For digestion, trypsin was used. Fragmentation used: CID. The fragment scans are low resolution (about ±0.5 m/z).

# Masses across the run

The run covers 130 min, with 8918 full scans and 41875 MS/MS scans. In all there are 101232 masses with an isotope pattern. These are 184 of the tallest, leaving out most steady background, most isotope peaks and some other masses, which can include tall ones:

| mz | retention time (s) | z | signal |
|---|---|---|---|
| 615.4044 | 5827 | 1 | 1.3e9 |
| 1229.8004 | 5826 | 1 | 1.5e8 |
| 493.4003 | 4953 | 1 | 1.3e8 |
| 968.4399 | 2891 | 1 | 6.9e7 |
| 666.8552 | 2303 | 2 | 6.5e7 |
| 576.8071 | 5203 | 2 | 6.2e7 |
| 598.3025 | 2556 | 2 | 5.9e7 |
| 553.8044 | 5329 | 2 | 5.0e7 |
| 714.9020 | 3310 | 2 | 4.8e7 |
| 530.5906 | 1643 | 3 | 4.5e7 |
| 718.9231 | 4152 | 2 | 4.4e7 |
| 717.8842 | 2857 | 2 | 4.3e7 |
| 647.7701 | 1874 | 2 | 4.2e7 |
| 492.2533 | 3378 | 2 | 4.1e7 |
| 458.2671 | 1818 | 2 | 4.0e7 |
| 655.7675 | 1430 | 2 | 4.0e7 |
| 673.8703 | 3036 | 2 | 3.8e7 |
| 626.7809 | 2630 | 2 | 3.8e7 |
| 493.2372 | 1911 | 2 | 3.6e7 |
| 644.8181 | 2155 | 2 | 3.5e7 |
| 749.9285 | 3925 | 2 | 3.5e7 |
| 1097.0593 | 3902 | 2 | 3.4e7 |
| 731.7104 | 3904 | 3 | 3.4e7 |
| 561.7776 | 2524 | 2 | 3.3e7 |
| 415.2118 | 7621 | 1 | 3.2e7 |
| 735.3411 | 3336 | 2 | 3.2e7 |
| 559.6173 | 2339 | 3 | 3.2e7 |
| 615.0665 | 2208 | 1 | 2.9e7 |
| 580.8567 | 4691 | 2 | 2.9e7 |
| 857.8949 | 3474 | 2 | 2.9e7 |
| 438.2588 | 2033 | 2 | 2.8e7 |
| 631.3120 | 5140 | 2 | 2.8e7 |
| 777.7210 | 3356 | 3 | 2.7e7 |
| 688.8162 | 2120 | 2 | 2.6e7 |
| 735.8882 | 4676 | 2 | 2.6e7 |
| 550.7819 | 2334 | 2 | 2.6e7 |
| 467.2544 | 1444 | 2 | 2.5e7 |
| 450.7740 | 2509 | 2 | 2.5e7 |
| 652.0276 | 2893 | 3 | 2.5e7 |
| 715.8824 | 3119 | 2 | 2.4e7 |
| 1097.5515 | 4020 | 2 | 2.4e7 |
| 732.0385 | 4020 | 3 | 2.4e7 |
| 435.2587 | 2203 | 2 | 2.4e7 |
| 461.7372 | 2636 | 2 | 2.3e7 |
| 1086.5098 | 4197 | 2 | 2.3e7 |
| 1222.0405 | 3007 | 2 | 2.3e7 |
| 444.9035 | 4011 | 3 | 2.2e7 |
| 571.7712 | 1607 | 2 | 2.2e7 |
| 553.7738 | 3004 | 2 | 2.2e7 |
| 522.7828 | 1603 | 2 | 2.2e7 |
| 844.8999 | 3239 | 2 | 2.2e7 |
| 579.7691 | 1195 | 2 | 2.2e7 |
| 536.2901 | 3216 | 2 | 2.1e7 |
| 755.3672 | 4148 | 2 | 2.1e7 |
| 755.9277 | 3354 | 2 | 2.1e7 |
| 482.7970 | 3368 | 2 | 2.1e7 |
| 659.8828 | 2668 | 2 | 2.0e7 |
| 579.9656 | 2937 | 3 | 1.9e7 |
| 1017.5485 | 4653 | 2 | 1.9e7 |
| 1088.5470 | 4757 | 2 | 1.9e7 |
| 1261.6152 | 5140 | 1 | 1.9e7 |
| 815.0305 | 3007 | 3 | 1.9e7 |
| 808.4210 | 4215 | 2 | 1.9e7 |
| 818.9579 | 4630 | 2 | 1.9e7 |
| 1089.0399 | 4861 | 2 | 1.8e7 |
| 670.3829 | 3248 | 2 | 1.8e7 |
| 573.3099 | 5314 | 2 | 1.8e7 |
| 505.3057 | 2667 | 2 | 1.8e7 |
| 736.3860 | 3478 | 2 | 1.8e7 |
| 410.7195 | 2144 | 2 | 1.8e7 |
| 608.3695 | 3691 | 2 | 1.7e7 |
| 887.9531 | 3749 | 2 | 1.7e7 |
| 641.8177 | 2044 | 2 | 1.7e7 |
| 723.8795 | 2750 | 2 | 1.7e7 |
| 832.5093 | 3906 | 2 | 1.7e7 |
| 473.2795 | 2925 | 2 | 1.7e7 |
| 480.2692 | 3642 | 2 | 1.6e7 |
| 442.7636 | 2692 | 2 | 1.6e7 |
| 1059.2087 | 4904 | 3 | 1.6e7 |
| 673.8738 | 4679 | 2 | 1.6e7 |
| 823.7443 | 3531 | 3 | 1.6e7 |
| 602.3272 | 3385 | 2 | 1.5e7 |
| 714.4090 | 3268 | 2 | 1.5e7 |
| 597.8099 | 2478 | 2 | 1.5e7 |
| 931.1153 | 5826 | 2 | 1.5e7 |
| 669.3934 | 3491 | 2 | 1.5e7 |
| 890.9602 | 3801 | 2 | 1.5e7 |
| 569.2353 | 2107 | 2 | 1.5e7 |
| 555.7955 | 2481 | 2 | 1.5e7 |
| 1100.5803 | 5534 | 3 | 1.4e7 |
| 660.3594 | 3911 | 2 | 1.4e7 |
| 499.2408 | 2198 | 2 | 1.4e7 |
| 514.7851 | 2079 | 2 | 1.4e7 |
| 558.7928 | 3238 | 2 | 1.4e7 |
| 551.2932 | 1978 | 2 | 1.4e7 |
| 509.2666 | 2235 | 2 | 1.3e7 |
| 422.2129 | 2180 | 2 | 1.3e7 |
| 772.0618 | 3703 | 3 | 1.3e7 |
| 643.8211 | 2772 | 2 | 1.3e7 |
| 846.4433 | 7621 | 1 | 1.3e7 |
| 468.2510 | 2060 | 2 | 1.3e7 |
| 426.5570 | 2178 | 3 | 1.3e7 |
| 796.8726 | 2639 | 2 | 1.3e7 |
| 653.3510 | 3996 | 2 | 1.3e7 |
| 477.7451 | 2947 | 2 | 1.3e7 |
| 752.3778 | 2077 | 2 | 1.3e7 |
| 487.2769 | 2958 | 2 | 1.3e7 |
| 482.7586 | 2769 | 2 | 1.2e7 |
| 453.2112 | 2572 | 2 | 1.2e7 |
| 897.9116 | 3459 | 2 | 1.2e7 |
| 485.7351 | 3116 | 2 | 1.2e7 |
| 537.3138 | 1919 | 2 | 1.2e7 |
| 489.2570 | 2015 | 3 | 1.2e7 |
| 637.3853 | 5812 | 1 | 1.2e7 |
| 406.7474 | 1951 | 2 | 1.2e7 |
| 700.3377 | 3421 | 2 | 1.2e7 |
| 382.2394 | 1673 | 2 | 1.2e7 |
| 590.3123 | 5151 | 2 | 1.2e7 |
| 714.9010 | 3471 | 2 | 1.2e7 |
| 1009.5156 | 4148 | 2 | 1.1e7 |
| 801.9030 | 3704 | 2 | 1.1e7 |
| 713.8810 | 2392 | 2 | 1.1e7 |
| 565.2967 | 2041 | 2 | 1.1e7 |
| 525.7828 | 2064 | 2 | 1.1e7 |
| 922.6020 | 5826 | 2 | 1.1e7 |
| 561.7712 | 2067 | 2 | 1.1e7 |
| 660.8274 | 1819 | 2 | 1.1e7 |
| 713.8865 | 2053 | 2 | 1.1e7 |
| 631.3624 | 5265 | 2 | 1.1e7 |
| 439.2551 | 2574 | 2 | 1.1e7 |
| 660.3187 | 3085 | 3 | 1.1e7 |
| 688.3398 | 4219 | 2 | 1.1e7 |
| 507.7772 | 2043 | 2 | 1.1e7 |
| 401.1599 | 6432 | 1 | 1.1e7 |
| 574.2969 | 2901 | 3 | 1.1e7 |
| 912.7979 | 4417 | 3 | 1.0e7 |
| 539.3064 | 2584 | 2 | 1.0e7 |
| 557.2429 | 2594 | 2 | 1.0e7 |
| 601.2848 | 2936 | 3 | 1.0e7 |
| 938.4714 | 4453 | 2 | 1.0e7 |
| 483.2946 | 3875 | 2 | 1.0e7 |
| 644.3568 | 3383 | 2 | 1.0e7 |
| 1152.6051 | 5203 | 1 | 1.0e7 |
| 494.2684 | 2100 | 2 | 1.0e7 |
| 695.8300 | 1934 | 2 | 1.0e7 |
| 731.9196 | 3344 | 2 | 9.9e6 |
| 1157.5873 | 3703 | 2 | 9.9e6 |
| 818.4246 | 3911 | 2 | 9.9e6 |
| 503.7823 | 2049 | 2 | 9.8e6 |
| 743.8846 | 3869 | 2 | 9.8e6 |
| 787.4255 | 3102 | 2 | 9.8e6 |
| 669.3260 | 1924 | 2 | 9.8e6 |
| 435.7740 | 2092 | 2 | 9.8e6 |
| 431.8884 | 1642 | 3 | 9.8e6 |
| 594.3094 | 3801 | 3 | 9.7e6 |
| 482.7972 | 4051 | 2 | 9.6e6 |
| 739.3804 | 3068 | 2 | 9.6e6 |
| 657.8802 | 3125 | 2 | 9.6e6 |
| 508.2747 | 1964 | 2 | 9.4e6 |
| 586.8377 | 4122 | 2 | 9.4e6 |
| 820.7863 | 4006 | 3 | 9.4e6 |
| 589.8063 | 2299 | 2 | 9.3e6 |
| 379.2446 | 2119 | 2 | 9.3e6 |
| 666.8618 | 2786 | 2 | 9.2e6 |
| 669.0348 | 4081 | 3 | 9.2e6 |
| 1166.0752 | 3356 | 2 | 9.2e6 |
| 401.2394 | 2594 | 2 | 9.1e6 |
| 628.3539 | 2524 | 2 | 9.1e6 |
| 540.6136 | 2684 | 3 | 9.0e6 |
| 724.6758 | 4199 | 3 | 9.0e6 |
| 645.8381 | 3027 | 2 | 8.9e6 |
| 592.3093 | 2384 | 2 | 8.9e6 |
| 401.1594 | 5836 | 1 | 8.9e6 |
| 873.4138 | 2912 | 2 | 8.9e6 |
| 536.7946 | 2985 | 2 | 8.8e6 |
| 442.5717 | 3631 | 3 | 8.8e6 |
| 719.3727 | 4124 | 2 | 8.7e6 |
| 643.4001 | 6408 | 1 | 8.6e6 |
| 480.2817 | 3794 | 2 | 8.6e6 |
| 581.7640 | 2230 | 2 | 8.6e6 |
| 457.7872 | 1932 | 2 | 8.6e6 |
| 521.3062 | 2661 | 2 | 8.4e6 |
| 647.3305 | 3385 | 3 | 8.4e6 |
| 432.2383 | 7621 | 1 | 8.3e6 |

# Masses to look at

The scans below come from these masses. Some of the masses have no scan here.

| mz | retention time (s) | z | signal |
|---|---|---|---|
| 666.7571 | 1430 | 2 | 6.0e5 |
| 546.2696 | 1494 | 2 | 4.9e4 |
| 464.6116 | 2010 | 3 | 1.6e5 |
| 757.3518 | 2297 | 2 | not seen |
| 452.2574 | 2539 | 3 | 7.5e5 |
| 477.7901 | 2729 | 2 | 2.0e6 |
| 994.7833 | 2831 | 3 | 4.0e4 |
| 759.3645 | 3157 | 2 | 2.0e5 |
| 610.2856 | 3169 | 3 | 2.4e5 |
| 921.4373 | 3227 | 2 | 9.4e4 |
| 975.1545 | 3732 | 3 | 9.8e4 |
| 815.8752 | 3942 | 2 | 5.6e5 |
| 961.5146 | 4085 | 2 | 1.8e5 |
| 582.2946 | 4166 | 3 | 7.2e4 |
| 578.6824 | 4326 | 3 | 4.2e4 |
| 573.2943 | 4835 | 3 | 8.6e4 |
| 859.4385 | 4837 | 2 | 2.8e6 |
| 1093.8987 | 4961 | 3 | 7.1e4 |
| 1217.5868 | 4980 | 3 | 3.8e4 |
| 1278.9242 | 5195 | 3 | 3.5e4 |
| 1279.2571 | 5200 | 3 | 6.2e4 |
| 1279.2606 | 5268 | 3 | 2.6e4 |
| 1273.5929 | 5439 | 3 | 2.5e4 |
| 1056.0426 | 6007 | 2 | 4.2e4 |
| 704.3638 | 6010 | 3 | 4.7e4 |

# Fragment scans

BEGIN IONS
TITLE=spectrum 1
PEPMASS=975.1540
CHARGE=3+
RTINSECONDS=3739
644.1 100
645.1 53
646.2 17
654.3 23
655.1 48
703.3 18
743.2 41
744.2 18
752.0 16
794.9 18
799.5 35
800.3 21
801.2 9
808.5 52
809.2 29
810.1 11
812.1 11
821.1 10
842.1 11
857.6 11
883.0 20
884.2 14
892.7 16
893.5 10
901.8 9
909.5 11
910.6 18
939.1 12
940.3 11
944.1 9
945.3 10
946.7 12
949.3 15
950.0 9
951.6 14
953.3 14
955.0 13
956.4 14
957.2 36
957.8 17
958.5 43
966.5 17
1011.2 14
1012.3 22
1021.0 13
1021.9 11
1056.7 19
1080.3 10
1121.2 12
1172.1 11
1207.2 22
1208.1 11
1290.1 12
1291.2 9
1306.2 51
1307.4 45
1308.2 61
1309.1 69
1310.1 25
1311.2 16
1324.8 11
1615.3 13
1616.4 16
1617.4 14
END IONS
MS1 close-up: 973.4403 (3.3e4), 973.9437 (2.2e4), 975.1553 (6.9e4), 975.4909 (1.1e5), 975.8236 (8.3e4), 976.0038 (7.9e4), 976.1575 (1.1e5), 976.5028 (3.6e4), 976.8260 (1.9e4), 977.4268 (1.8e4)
Annotated peaks: {"y_12^2": 655.1, "b_12^2": 644.1, "b_14^2": 752.0, "b_15^2": 808.5, "b_17^2": 892.7, "b_18^2": 957.2, "b_20^2": 1021.0, "b_21^2": 1056.7, "b_22^2": 1121.2, "b_25^2": 1324.8, "b_15-H2O^2": 799.5}
Proposed sequence: VPIPPAHIYAINDTLPAEGAAEDYETR
Confidence: 0.90
Runners-up: nothing close

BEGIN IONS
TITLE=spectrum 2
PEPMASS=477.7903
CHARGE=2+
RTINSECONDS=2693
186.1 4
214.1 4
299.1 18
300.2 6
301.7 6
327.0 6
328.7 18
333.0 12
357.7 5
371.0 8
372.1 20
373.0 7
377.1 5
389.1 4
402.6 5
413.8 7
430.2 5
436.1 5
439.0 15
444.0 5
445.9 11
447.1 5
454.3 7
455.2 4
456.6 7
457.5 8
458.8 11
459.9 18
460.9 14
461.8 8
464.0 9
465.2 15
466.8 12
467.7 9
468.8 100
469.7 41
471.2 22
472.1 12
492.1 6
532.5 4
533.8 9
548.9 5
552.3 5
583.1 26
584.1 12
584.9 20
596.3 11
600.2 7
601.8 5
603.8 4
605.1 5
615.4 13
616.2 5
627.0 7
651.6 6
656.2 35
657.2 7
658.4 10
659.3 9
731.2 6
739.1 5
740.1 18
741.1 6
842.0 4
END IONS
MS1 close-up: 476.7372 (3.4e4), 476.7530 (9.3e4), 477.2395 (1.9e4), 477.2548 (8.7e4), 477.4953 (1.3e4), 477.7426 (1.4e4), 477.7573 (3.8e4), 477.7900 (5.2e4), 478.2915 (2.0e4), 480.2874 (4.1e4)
Annotated peaks: none
Proposed sequence: unknown

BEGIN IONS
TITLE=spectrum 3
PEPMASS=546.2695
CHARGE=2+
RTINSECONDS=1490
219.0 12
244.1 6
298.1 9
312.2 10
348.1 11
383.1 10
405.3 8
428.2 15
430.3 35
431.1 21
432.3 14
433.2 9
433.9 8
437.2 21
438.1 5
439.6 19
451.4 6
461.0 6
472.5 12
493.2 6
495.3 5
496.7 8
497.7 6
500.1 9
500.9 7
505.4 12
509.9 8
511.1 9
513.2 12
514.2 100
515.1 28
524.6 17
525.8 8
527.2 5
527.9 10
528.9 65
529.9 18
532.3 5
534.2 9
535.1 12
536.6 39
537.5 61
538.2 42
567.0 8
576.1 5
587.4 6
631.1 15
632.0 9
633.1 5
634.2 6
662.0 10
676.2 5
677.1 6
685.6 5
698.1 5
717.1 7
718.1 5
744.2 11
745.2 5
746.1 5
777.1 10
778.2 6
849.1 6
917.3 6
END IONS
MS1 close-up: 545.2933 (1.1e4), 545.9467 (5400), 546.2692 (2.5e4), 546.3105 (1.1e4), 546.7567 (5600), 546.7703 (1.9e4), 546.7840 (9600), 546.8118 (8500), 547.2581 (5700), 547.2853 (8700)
Annotated peaks: {"y_2": 312.2, "y_3": 383.1, "y_5": 631.1, "y_6": 744.2, "y_7^2": 437.2, "y_8^2": 472.5, "b_2": 219.0, "b_3": 348.1, "b_4": 461.0, "b_8": 917.3, "p-H2O^2": 537.5, "p-NH3^2": 538.2, "y_6 M+1": 745.2}
Proposed sequence: FAELTM[Oxidation]AHR
Confidence: 0.99
Runners-up: nothing close

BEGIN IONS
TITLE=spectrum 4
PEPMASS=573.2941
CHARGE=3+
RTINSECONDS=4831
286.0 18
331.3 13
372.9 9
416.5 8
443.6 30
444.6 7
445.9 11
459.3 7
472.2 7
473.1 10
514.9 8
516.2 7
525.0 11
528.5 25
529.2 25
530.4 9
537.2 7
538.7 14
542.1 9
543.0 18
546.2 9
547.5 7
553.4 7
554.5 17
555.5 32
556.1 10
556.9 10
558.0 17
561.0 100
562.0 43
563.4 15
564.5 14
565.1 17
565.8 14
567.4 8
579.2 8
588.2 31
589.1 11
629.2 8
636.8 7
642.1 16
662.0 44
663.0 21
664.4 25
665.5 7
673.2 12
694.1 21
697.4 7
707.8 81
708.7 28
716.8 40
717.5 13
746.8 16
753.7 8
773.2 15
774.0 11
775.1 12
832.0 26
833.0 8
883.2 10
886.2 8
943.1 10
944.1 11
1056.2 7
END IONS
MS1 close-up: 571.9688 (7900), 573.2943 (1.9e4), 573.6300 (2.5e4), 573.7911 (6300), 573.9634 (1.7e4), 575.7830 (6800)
Annotated peaks: {"y_4": 445.9, "y_5": 561.0, "y_6": 662.0, "y_7": 775.1, "y_8": 832.0, "y_8^2": 416.5, "y_9^2": 473.1, "y_10^2": 538.7, "y_11^2": 588.2, "y_13^2": 673.2, "y_14^2": 716.8, "b_3": 286.0, "b_4": 372.9, "b_6": 543.0, "b_7": 642.1, "b_9": 886.2, "b_9^2": 443.6, "b_10^2": 472.2, "b_11": 1056.2, "b_11^2": 528.5, "b_13^2": 636.8, "b_14^2": 694.1, "y_14-H2O^2": 707.8, "b_6-H2O": 525.0, "b_12^2 or y_11-H2O^2": 579.2, "b_8 or y_15^2": 773.2, "p-H2O^3": 567.4, "y_5 M+1": 562.0, "y_6 M+1": 663.0, "y_8 M+1": 833.0}
Proposed sequence: DGLSGLVMLGLTDDPSK
Confidence: 0.99
Runners-up: nothing close

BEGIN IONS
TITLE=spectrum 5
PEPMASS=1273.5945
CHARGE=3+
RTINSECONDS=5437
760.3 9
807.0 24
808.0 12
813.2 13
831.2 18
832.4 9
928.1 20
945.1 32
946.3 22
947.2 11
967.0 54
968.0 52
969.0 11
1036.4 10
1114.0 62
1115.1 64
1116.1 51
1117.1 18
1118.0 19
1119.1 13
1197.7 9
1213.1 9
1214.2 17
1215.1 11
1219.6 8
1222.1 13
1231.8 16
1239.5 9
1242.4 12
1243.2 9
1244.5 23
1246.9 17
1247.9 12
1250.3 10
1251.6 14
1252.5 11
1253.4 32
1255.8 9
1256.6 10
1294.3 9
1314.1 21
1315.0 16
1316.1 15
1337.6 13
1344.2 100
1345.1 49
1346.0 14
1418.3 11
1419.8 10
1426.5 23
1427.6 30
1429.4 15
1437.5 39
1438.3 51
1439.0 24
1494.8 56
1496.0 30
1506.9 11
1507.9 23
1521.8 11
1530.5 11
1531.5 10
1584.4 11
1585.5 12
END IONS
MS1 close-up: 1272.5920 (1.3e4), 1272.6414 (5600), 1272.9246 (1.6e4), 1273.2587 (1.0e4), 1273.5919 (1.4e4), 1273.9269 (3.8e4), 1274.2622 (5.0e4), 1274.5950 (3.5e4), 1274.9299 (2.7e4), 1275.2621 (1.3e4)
Annotated peaks: {"y_7": 807.0, "y_8": 967.0, "y_9": 1114.0, "y_10": 1213.1, "y_11": 1314.1, "y_12": 1427.6, "y_19^2": 1036.4, "y_20^2": 1118.0, "y_22^2": 1231.8, "y_26^2": 1437.5, "y_27^2": 1494.8, "b_7": 760.3, "b_8": 831.2, "b_9": 945.1, "b_15": 1584.4, "b_24^2": 1253.4, "b_27^2": 1426.5, "b_8-H2O": 813.2, "b_9-NH3": 928.1, "b_26-H2O^2": 1344.2, "y_7 M+1": 808.0, "b_8 M+1": 832.4, "b_9 M+1": 946.3, "y_11 M+1": 1315.0, "b_15 M+1": 1585.5}
Proposed sequence: VFADTLLANPDAENIYTSNVEGGLTVFC[Carbamidomethyl]PMDDAMK
Confidence: 0.90
Runners-up: nothing close

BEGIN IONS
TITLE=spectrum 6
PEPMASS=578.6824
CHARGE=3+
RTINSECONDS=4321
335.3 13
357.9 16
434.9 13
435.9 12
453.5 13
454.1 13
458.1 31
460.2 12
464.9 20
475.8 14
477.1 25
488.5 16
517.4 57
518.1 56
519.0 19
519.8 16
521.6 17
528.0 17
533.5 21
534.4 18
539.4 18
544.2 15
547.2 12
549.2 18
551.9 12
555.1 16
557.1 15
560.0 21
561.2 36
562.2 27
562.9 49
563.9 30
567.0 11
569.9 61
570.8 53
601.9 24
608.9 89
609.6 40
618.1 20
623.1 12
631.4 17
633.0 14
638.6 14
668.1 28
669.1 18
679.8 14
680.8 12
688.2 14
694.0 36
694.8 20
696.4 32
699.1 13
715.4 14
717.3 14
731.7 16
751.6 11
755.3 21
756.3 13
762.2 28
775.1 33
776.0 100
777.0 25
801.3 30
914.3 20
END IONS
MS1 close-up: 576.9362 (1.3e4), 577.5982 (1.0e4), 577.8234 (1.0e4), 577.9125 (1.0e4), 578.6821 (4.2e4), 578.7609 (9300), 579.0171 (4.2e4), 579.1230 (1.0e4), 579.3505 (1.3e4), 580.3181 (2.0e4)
Annotated peaks: {"y_4": 458.1, "y_6": 668.1, "y_11^2": 608.9, "y_13^2": 694.0, "y_14^3": 517.4, "b_9^2": 477.1}
Proposed sequence: ALYGLPPLKLPIPGER
Confidence: 0.90
Runners-up: nothing close

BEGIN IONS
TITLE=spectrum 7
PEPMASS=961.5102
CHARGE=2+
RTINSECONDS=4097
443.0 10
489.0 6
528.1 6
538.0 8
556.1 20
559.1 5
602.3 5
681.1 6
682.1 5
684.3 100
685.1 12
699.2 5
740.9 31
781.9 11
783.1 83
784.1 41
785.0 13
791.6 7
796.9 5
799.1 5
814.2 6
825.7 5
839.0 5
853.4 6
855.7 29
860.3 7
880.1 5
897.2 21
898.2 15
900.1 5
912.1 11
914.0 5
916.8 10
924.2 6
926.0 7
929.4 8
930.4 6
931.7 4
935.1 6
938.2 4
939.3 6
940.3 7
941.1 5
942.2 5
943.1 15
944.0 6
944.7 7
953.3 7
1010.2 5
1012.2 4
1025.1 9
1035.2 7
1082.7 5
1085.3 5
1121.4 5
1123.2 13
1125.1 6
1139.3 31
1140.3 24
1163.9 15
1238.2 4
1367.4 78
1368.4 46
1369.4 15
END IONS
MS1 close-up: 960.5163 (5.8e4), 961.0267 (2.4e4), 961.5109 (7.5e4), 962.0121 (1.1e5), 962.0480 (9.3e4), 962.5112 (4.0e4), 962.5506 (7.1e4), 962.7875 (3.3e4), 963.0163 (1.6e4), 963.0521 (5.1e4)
Annotated peaks: {"y_7": 783.1, "y_8": 897.2, "y_9": 1010.2, "y_10": 1123.2, "y_11": 1238.2, "b_6": 684.3, "b_7": 799.1, "b_8": 912.1, "b_9": 1025.1, "b_10": 1139.3, "y_8-NH3": 880.1, "b_10-H2O": 1121.4, "b_7-NH3 or y_14-H2O^2": 781.9, "y_7 M+1": 784.1, "y_8 M+1": 898.2, "b_10 M+1": 1140.3}
Proposed sequence: [Acetyl]-VLSNDIDLLNPPAELEK
Confidence: 0.90
Runners-up: nothing close

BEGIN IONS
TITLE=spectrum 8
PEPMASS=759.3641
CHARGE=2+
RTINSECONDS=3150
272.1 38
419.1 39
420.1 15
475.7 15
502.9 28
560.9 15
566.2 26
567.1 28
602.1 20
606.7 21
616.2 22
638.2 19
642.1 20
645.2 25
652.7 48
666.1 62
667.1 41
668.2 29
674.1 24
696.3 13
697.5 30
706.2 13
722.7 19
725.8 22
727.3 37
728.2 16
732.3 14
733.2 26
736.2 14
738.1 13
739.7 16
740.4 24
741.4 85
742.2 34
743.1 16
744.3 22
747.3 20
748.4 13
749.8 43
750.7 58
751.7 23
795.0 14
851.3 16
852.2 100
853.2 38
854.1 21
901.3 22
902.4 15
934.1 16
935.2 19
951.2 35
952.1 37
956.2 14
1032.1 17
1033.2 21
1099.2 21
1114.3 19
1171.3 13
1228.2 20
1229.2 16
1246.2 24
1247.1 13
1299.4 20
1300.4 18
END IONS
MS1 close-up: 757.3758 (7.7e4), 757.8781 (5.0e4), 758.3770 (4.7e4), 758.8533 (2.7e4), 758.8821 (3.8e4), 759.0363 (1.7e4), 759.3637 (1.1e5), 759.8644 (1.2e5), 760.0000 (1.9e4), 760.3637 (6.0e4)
Annotated peaks: {"y_2": 272.1, "y_3": 419.1, "y_4": 566.2, "y_6": 795.0, "y_7": 852.2, "y_8": 951.2, "y_9": 1114.3, "y_10": 1171.3, "y_12": 1299.4, "b_6": 567.1, "b_7": 666.1, "b_9": 851.3, "b_10": 952.1, "b_11": 1099.2, "b_10-H2O": 934.1, "b_10-NH3": 935.2, "y_3 M+1": 420.1, "y_7 M+1": 853.2, "y_12 M+1": 1300.4}
Proposed sequence: AM[Oxidation]AGGYVGQTFFPR
Confidence: 0.99
Runners-up: nothing close

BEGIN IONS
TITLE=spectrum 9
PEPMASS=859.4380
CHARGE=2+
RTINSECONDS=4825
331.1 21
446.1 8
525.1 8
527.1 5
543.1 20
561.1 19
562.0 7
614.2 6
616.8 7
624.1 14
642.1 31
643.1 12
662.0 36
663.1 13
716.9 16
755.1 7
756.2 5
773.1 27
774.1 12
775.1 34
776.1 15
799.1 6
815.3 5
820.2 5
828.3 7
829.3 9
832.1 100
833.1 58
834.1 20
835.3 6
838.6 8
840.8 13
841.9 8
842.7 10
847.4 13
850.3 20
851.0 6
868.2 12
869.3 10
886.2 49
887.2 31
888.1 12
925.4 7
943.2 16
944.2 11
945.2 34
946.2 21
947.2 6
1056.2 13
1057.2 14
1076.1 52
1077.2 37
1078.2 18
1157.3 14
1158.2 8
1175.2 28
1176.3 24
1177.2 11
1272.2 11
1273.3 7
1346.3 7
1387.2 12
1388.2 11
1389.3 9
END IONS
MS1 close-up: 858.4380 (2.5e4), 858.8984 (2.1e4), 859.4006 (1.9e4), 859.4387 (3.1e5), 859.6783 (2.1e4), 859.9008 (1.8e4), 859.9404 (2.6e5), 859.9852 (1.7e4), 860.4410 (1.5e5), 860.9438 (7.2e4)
Same neutral mass as scan 4, in a different charge state and at about the same time. The peaks in common include that scan's b_9, b_11, y_4, y_5, y_6, y_7, y_8 and y_14^2.
Annotated peaks: {"y_3": 331.1, "y_4": 446.1, "y_5": 561.1, "y_6": 662.0, "y_7": 775.1, "y_8": 832.1, "y_9": 945.2, "y_10": 1076.1, "y_11": 1175.2, "y_14^2": 716.9, "b_6": 543.1, "b_7": 642.1, "b_8": 773.1, "b_9": 886.2, "b_10": 943.2, "b_11": 1056.2, "b_12": 1157.3, "y_8-NH3": 815.3, "b_6-H2O": 525.1, "b_7-H2O": 624.1, "b_8-H2O": 755.1, "b_9-H2O": 868.2, "b_10-H2O": 925.4, "a_7": 614.2, "p-H2O^2": 850.3, "y_5 M+1": 562.0, "b_7 M+1": 643.1, "y_6 M+1": 663.1, "b_8 M+1": 774.1, "y_7 M+1": 776.1, "y_8 M+1": 833.1, "b_9 M+1": 887.2, "b_10 M+1": 944.2, "y_9 M+1": 946.2, "y_10 M+1": 1077.2, "y_11 M+1": 1176.3}
Proposed sequence: DGLSGLVMLGLTDDPSK
Confidence: 0.99
Runners-up: nothing close

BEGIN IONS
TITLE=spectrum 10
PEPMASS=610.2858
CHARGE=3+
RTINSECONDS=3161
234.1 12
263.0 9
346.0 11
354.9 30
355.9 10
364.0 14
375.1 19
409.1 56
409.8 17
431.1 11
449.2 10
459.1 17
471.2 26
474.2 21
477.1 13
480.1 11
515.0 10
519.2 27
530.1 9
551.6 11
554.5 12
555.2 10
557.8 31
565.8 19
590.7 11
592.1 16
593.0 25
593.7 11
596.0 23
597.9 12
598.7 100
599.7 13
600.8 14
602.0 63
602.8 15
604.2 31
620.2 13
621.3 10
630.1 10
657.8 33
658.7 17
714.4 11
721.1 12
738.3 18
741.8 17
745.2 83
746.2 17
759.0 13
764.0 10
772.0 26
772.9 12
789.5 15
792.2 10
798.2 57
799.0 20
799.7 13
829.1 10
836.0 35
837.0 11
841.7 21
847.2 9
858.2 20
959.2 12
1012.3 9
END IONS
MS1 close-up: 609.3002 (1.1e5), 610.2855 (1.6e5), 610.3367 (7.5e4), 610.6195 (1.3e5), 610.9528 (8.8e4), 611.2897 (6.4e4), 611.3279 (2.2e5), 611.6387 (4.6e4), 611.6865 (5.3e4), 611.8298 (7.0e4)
Annotated peaks: {"y_2": 234.1, "y_5": 620.2, "b_8^2": 519.2, "b_12^2": 741.8, "b_13^2": 798.2, "p-H2O^3": 604.2}
Proposed sequence: KADWEEYDATC[Carbamidomethyl]LISK
Confidence: 0.75
Runners-up: nothing close

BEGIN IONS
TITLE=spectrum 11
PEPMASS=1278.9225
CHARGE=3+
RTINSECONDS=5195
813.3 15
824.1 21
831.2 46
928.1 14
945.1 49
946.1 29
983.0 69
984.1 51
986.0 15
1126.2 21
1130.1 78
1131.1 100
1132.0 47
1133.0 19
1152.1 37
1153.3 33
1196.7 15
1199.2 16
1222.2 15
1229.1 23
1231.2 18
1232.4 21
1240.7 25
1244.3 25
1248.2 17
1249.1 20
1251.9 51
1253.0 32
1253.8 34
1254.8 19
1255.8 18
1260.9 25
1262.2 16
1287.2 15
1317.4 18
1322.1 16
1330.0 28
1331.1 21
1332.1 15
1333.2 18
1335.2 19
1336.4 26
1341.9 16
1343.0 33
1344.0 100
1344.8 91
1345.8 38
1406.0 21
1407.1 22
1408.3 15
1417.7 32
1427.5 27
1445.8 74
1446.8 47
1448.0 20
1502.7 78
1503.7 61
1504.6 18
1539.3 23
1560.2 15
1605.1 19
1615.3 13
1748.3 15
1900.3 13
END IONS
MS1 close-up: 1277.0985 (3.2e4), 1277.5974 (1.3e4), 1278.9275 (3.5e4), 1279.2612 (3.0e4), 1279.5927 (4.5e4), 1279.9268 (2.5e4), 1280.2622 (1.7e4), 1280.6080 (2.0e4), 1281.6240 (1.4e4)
Annotated peaks: {"y_8": 983.0, "y_9": 1130.1, "y_10": 1229.1, "y_20^2": 1126.2, "y_26^2": 1445.8, "y_27^2": 1502.7, "b_8": 831.2, "b_9": 945.1, "b_23^2": 1196.7, "y_14-H2O": 1539.3, "b_8-H2O": 813.3, "b_26-H2O^2": 1344.0, "b_27-H2O^2": 1417.7, "b_9 M+1": 946.1, "y_8 M+1": 984.1}
Proposed sequence: VFADTLLANPDAENIYTSNVEGGLTVFC[Carbamidomethyl]PMDDAM[Oxidation]K
Confidence: 0.35
Runners-up: VFADTLLANPDAENIYTSNVEGGLTVFC[Carbamidomethyl]PM[Oxidation]DDAMK (0.25)
The site of the modification is ambiguous.

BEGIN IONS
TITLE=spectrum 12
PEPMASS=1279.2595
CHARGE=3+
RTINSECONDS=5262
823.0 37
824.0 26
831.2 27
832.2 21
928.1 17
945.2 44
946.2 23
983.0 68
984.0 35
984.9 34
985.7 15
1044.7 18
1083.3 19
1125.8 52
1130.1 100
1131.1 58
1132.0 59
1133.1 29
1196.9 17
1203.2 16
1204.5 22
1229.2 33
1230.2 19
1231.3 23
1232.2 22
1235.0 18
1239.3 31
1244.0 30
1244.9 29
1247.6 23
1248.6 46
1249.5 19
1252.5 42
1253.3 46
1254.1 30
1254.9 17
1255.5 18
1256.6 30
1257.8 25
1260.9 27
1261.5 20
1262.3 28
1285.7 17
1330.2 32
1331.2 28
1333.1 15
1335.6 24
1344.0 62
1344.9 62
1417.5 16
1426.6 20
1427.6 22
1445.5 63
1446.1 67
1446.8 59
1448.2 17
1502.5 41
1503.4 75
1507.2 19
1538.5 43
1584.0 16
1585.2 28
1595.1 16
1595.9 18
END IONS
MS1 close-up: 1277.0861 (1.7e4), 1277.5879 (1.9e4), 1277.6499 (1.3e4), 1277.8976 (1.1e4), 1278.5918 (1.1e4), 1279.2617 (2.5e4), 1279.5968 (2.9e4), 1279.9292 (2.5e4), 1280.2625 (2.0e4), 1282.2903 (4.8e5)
Annotated peaks: {"y_7": 823.0, "y_8": 983.0, "y_9": 1130.1, "y_10": 1229.2, "y_11": 1330.2, "y_19^2": 1044.7, "y_20^2": 1125.8, "y_22^2": 1239.3, "y_26^2": 1445.5, "y_27^2": 1502.5, "y_28^2": 1538.5, "b_8": 831.2, "b_9": 945.2, "b_24^2": 1253.3, "b_27^2": 1426.6, "b_24-H2O^2": 1244.0, "b_26-H2O^2": 1344.0, "b_27-H2O^2": 1417.5, "b_9 M+1": 946.2, "y_8 M+1": 984.0, "y_9 M+1": 1131.1, "y_10 M+1": 1230.2, "y_11 M+1": 1331.2}
Proposed sequence: VFADTLLANPDAENIYTSNVEGGLTVFC[Carbamidomethyl]PMDDAM[Oxidation]K picked at isotope +1
Confidence: 0.45
Runners-up: VFADTLLANPDAENIYTSNVEGGLTVFC[Carbamidomethyl]PM[Oxidation]DDAMK picked at isotope +1 (0.45)
The site of the modification is ambiguous.

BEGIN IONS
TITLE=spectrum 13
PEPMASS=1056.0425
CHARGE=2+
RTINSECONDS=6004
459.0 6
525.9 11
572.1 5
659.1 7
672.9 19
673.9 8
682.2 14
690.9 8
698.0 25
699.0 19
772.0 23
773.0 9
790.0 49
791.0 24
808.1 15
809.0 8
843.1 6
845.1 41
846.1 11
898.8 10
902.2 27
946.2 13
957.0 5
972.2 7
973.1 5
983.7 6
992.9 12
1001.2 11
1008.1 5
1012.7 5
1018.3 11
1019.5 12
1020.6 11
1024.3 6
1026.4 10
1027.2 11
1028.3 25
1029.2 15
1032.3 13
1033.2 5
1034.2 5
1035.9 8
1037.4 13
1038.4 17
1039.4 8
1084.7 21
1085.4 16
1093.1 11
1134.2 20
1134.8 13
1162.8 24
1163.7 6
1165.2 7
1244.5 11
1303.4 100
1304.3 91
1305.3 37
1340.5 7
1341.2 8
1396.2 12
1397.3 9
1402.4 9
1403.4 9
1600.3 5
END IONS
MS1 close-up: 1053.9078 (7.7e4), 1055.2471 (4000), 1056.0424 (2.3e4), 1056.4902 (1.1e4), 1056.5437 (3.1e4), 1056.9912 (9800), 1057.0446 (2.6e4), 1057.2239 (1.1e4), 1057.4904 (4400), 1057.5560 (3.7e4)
Annotated peaks: {"y_4": 459.0, "y_5": 572.1, "y_8": 946.2, "y_9": 1093.1, "y_11": 1303.4, "y_12": 1402.4, "b_8": 808.1, "b_10": 1018.3, "b_11": 1165.2, "b_7-H2O": 690.9, "b_8-H2O": 790.0, "b_8-H2O M+1": 791.0, "b_8 M+1": 809.0, "y_11 M+1": 1304.3, "y_12 M+1": 1403.4}
Proposed sequence: EGGC[Carbamidomethyl]GTFVPLFFNLINAVR
Confidence: 0.90
Runners-up: nothing close

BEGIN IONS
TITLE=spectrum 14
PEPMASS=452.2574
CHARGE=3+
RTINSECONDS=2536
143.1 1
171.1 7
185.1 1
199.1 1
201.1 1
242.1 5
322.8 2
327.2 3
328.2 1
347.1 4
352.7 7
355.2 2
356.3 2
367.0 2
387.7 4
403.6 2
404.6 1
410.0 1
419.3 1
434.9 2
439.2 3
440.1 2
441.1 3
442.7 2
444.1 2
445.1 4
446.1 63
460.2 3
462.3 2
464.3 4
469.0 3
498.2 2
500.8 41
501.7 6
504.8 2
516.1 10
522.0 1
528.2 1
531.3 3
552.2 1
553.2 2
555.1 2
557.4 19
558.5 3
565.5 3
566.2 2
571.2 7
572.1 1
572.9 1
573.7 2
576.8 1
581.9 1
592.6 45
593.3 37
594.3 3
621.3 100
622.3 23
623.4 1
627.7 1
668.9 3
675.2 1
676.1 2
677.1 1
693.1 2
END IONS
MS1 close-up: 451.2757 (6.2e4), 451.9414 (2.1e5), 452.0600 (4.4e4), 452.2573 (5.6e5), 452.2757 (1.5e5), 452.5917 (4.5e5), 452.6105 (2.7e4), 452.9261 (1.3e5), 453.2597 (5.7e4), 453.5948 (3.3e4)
Annotated peaks: {"y_3": 347.1, "y_7^2": 387.7, "y_9^2": 500.8, "y_10^2": 557.4, "y_11^2": 592.6, "y_12^2": 621.3, "b_2": 171.1, "b_3": 242.1, "b_4": 355.2, "b_10^2": 504.8, "y_4-NH3": 445.1, "p-H2O^3": 446.1}
Proposed sequence: LGALPEALKDAEK
Confidence: 0.99
Runners-up: nothing close

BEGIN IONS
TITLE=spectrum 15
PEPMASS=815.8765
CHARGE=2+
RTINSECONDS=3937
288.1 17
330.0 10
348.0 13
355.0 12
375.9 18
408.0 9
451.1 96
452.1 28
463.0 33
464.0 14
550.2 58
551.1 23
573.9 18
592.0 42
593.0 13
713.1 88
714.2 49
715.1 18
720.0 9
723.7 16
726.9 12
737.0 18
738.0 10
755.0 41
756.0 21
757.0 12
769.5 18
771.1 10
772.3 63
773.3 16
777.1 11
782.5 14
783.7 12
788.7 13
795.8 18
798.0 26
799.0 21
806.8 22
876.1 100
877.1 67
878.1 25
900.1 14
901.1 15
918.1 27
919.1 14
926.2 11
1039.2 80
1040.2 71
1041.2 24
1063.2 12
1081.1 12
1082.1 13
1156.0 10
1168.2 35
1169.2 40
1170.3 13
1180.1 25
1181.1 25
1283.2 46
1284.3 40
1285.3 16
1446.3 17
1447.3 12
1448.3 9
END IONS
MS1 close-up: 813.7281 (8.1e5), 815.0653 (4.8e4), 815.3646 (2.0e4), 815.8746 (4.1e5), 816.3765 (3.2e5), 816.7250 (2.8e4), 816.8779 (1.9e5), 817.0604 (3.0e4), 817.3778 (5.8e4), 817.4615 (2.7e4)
Annotated peaks: {"y_2": 288.1, "y_3": 451.1, "y_4": 550.2, "y_5": 713.1, "y_6": 876.1, "y_7": 1039.2, "y_8": 1168.2, "y_9": 1283.2, "y_10": 1446.3, "y_10^2": 723.7, "y_11^2": 772.3, "b_3": 348.0, "b_4": 463.0, "b_5": 592.0, "b_6": 755.0, "b_7": 918.1, "b_8": 1081.1, "b_9": 1180.1, "b_3-H2O": 330.0, "b_5-H2O": 573.9, "b_6-H2O": 737.0, "b_7-H2O": 900.1, "b_8-H2O": 1063.2, "p-H2O^2": 806.8, "y_3 M+1": 452.1, "y_4 M+1": 551.1, "b_5 M+1": 593.0, "y_5 M+1": 714.2, "b_6-H2O M+1": 738.0, "b_6 M+1": 756.0, "y_6 M+1": 877.1, "b_7 M+1": 919.1, "y_9 M+1": 1284.3, "y_10 M+1": 1447.3}
Proposed sequence: SPYDEYYYVYLR
Confidence: 0.99
Runners-up: nothing close

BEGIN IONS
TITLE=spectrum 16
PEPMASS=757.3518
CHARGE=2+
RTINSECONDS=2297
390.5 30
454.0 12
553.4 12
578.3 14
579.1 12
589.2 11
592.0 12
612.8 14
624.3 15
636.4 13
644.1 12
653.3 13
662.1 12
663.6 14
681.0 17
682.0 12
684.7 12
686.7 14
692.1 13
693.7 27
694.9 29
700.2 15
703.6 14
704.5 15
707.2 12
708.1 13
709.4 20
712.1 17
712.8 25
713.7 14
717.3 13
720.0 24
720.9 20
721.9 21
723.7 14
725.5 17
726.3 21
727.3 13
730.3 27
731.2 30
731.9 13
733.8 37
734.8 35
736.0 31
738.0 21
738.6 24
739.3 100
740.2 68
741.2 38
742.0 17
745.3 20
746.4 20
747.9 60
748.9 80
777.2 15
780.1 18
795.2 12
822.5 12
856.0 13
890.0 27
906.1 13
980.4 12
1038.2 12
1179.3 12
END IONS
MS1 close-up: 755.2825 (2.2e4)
Annotated peaks: none
Proposed sequence: no reliable match

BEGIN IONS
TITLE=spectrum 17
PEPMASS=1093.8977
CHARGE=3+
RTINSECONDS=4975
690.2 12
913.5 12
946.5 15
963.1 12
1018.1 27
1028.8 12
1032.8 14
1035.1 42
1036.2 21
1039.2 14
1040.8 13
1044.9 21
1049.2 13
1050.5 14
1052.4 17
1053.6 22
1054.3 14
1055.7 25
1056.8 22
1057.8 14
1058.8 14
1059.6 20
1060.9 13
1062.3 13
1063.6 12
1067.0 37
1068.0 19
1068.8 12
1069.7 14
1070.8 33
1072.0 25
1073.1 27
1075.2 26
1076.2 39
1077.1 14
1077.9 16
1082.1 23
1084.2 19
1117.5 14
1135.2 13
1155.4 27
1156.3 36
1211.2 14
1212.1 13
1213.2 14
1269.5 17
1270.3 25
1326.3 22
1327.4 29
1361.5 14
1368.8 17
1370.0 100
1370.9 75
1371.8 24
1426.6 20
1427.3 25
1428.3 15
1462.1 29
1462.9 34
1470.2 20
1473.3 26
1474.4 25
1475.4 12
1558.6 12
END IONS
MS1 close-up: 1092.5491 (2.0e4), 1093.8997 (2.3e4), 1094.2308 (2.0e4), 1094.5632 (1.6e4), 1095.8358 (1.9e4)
Annotated peaks: {"y_24^2": 1370.0}
Proposed sequence: NLQAISNDLDPLC[Carbamidomethyl]SYHILEPSLYAPIPPK picked at isotope +1
Confidence: 0.45
Runners-up: NLQAISN[Deamidated]DLDPLC[Carbamidomethyl]SYHILEPSLYAPIPPK (0.10)
A deamidated peptide is hard to tell from a heavier isotope of the unmodified one.

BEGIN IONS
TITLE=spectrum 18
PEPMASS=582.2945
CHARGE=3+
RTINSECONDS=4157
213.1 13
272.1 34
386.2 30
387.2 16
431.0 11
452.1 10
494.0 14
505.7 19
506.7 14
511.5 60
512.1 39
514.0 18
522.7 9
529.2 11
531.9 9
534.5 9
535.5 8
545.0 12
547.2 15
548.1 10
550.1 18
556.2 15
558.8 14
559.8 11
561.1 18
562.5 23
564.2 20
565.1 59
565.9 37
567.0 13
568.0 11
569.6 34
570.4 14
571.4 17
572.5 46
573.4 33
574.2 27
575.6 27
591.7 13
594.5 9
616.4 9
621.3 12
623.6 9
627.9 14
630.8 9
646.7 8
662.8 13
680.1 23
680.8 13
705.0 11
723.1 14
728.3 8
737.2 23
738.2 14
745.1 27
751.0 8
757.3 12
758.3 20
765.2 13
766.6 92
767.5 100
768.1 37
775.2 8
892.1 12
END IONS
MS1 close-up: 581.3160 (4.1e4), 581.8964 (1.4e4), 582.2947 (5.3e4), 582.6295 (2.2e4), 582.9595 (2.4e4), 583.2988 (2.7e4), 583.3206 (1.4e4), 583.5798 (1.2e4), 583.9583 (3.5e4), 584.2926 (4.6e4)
Annotated peaks: {"y_2": 272.1, "y_3": 386.2, "y_4": 514.0, "y_8^2": 511.5, "y_14^2": 766.6, "b_2": 213.1, "b_6": 565.1, "b_12^2": 616.4, "b_14^2": 737.2, "b_14-H2O^2": 728.3, "y_9^2 or b_6-H2O": 547.2}
Proposed sequence: VLPALASAMDDFQNPR
Confidence: 0.95
Runners-up: nothing close

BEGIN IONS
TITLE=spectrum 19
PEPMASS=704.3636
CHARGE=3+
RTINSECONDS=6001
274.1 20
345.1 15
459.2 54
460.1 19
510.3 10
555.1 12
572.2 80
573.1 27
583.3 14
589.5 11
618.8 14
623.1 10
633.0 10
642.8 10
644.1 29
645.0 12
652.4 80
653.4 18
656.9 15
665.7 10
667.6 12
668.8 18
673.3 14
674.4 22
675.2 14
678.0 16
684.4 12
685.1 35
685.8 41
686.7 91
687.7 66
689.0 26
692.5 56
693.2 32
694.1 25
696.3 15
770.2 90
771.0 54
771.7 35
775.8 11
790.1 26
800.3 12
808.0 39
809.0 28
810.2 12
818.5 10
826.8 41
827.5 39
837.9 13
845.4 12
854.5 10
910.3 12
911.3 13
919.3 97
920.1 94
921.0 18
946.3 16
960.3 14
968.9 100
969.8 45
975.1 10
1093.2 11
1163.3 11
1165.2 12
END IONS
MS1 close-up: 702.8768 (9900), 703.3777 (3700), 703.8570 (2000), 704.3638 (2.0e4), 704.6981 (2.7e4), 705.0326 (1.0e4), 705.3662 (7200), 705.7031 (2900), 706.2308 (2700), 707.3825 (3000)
Same neutral mass as scan 13, in a different charge state and at about the same time. Recurring here: that scan's b_8, y_4, y_5 and y_8.
Annotated peaks: {"y_2": 274.1, "y_3": 345.1, "y_4": 459.2, "y_5": 572.2, "y_6": 685.1, "y_8": 946.3, "y_11^2": 652.4, "y_13^2": 775.8, "y_15^2": 854.5, "b_8": 808.0, "b_11^2": 583.3, "b_12^2": 656.9, "b_14^2": 770.2, "b_15^2": 826.8, "b_17^2": 919.3, "b_18^2": 968.9, "b_8-H2O": 790.1, "b_17-H2O^2": 910.3, "y_4 M+1": 460.1, "y_5 M+1": 573.1}
Proposed sequence: EGGC[Carbamidomethyl]GTFVPLFFNLINAVR
Confidence: 0.99
Runners-up: nothing close

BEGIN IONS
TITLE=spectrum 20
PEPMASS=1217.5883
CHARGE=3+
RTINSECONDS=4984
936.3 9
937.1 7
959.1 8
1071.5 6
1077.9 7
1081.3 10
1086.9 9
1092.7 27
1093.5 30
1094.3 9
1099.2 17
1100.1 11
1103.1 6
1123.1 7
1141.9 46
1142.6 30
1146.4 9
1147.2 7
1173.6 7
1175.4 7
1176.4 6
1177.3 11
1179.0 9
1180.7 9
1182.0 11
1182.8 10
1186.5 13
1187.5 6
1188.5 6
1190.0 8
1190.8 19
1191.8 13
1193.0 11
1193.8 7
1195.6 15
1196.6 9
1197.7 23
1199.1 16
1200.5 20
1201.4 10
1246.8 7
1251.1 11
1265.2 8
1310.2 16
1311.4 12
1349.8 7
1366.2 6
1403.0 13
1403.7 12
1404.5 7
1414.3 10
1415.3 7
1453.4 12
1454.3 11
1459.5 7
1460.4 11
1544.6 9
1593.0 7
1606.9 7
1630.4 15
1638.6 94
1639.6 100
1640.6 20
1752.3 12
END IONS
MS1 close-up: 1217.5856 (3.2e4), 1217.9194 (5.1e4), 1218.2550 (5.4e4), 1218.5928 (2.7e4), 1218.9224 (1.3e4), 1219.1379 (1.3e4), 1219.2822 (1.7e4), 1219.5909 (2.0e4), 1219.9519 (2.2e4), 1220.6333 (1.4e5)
Annotated peaks: {"y_8": 936.3, "y_24^2": 1310.2, "y_26^2": 1403.0, "y_30^2": 1638.6, "y_31^3": 1141.9, "b_18^2": 959.1, "b_23^2": 1200.5, "b_24^2": 1265.2, "b_11 or y_21^2": 1146.4}
Proposed sequence: GVAFPTC[Carbamidomethyl]ISVNNVVSHFSPLASDESVLEEGDM[Oxidation]VK
Confidence: 0.90
Runners-up: nothing close

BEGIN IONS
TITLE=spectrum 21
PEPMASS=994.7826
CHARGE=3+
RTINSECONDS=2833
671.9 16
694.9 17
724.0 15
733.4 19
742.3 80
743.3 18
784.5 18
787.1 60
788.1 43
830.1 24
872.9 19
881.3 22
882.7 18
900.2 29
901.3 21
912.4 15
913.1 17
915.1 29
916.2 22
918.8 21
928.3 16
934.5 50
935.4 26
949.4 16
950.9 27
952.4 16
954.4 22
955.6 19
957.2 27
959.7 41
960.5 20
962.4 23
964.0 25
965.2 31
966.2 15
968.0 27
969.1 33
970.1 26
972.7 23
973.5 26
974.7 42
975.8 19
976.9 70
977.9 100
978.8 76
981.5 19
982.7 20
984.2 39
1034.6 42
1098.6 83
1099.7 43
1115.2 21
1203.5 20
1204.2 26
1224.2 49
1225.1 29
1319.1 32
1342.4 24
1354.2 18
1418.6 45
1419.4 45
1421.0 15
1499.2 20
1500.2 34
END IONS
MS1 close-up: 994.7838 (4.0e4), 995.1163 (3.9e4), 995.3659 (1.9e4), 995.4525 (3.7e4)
Annotated peaks: {"y_7": 787.1, "y_8": 915.1, "y_10": 1115.2, "b_9": 900.2, "b_14^2": 742.3, "b_18^2": 934.5, "b_20^2": 1034.6, "b_21^2": 1098.6, "b_23^2": 1203.5, "b_25^2": 1319.1, "b_26^2": 1354.2, "b_27^2": 1418.6, "b_9 M+1": 901.3}
Proposed sequence: DATPN[Deamidated]GSQKPEEEVPTGEAEQPITEAEQ
Confidence: 0.80
Runners-up: DATPNGSQ[Deamidated]KPEEEVPTGEAEQPITEAEQ (0.05)
The site of the modification is ambiguous.

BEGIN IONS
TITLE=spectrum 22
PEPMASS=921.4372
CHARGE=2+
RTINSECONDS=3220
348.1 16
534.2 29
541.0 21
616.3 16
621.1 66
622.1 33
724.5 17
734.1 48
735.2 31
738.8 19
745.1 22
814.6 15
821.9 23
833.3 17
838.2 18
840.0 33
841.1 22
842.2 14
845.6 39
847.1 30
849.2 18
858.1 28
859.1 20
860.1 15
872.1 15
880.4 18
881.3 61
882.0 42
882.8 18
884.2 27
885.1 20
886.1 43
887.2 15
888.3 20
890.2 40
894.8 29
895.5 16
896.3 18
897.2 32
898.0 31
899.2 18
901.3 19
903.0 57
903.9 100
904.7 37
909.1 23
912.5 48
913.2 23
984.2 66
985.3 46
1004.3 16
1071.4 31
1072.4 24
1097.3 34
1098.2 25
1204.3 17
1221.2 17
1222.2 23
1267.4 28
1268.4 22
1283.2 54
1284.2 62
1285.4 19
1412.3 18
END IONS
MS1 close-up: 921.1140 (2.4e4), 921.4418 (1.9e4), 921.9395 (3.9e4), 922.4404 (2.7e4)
Annotated peaks: {"y_3": 348.1, "y_4": 534.2, "y_5": 621.1, "y_6": 734.1, "y_7": 897.2, "y_8": 984.2, "y_9": 1097.3, "y_16^2": 849.2, "b_9": 745.1, "b_10": 858.1, "b_7-H2O": 541.0, "b_13-NH3": 1204.3, "p-H2O^2": 912.5, "y_5 M+1": 622.1, "y_8 M+1": 985.3, "y_9 M+1": 1098.2}
Proposed sequence: GSGSAAQGEISYLSWNSK
Confidence: 0.99
Runners-up: nothing close

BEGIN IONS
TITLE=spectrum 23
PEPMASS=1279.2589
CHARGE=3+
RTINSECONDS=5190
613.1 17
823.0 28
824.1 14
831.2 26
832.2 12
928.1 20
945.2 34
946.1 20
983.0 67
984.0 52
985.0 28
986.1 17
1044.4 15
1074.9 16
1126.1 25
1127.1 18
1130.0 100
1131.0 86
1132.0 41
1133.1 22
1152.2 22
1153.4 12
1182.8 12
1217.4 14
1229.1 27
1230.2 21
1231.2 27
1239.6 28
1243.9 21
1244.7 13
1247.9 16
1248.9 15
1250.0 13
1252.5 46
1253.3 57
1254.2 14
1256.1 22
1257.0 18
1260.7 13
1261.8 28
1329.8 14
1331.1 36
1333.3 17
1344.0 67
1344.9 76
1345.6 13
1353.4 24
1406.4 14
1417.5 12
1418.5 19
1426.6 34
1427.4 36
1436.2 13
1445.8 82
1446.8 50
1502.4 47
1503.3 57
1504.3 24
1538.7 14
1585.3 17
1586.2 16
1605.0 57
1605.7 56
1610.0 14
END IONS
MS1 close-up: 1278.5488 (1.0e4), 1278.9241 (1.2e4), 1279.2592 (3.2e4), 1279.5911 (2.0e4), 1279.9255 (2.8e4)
Annotated peaks: {"y_7": 823.0, "y_8": 983.0, "y_9": 1130.0, "y_10": 1229.1, "y_19^2": 1044.4, "y_20^2": 1126.1, "y_21^2": 1182.8, "y_22^2": 1239.6, "y_26^2": 1445.8, "y_27^2": 1502.4, "b_8": 831.2, "b_9": 945.2, "b_20^2": 1074.9, "b_24^2": 1253.3, "b_26^2": 1353.4, "b_27^2": 1426.6, "b_24-H2O^2": 1243.9, "b_26-H2O^2": 1344.0, "b_27-H2O^2": 1417.5, "y_7 M+1": 824.1, "b_8 M+1": 832.2, "b_9 M+1": 946.1, "y_8 M+1": 984.0, "y_9 M+1": 1131.0, "y_10 M+1": 1230.2}
Proposed sequence: VFADTLLANPDAENIYTSNVEGGLTVFC[Carbamidomethyl]PMDDAM[Oxidation]K picked at isotope +1
Confidence: 0.50
Runners-up: VFADTLLANPDAENIYTSNVEGGLTVFC[Carbamidomethyl]PM[Oxidation]DDAMK picked at isotope +1 (0.40)
The site of the modification is ambiguous.

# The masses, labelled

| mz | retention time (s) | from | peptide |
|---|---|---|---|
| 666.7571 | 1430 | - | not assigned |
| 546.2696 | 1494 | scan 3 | FAELTM[Oxidation]AHR |
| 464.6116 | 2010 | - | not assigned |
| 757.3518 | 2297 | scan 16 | not assigned |
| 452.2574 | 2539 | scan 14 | LGALPEALKDAEK |
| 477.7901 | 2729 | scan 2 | not assigned |
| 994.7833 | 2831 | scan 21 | DATPN[Deamidated]GSQKPEEEVPTGEAEQPITEAEQ (site uncertain) |
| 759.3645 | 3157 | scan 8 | AM[Oxidation]AGGYVGQTFFPR |
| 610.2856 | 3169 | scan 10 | KADWEEYDATC[Carbamidomethyl]LISK (uncertain) |
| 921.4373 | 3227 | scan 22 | GSGSAAQGEISYLSWNSK |
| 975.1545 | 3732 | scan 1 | VPIPPAHIYAINDTLPAEGAAEDYETR |
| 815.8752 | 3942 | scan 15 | SPYDEYYYVYLR |
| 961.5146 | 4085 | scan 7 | [Acetyl]-VLSNDIDLLNPPAELEK |
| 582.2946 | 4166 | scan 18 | VLPALASAMDDFQNPR |
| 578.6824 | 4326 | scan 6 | ALYGLPPLKLPIPGER |
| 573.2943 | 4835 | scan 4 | DGLSGLVMLGLTDDPSK |
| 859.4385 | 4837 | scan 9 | DGLSGLVMLGLTDDPSK |
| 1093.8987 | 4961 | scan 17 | NLQAISNDLDPLC[Carbamidomethyl]SYHILEPSLYAPIPPK picked at isotope +1 (only a guess) |
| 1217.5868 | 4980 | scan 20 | GVAFPTC[Carbamidomethyl]ISVNNVVSHFSPLASDESVLEEGDM[Oxidation]VK |
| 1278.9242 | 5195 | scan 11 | VFADTLLANPDAENIYTSNVEGGLTVFC[Carbamidomethyl]PMDDAM[Oxidation]K (only a guess) |
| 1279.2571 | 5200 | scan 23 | VFADTLLANPDAENIYTSNVEGGLTVFC[Carbamidomethyl]PMDDAM[Oxidation]K picked at isotope +1 (site uncertain) |
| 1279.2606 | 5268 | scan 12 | VFADTLLANPDAENIYTSNVEGGLTVFC[Carbamidomethyl]PMDDAM[Oxidation]K picked at isotope +1 (site uncertain) |
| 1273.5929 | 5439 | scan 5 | VFADTLLANPDAENIYTSNVEGGLTVFC[Carbamidomethyl]PMDDAMK |
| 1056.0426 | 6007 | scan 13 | EGGC[Carbamidomethyl]GTFVPLFFNLINAVR |
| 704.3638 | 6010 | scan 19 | EGGC[Carbamidomethyl]GTFVPLFFNLINAVR |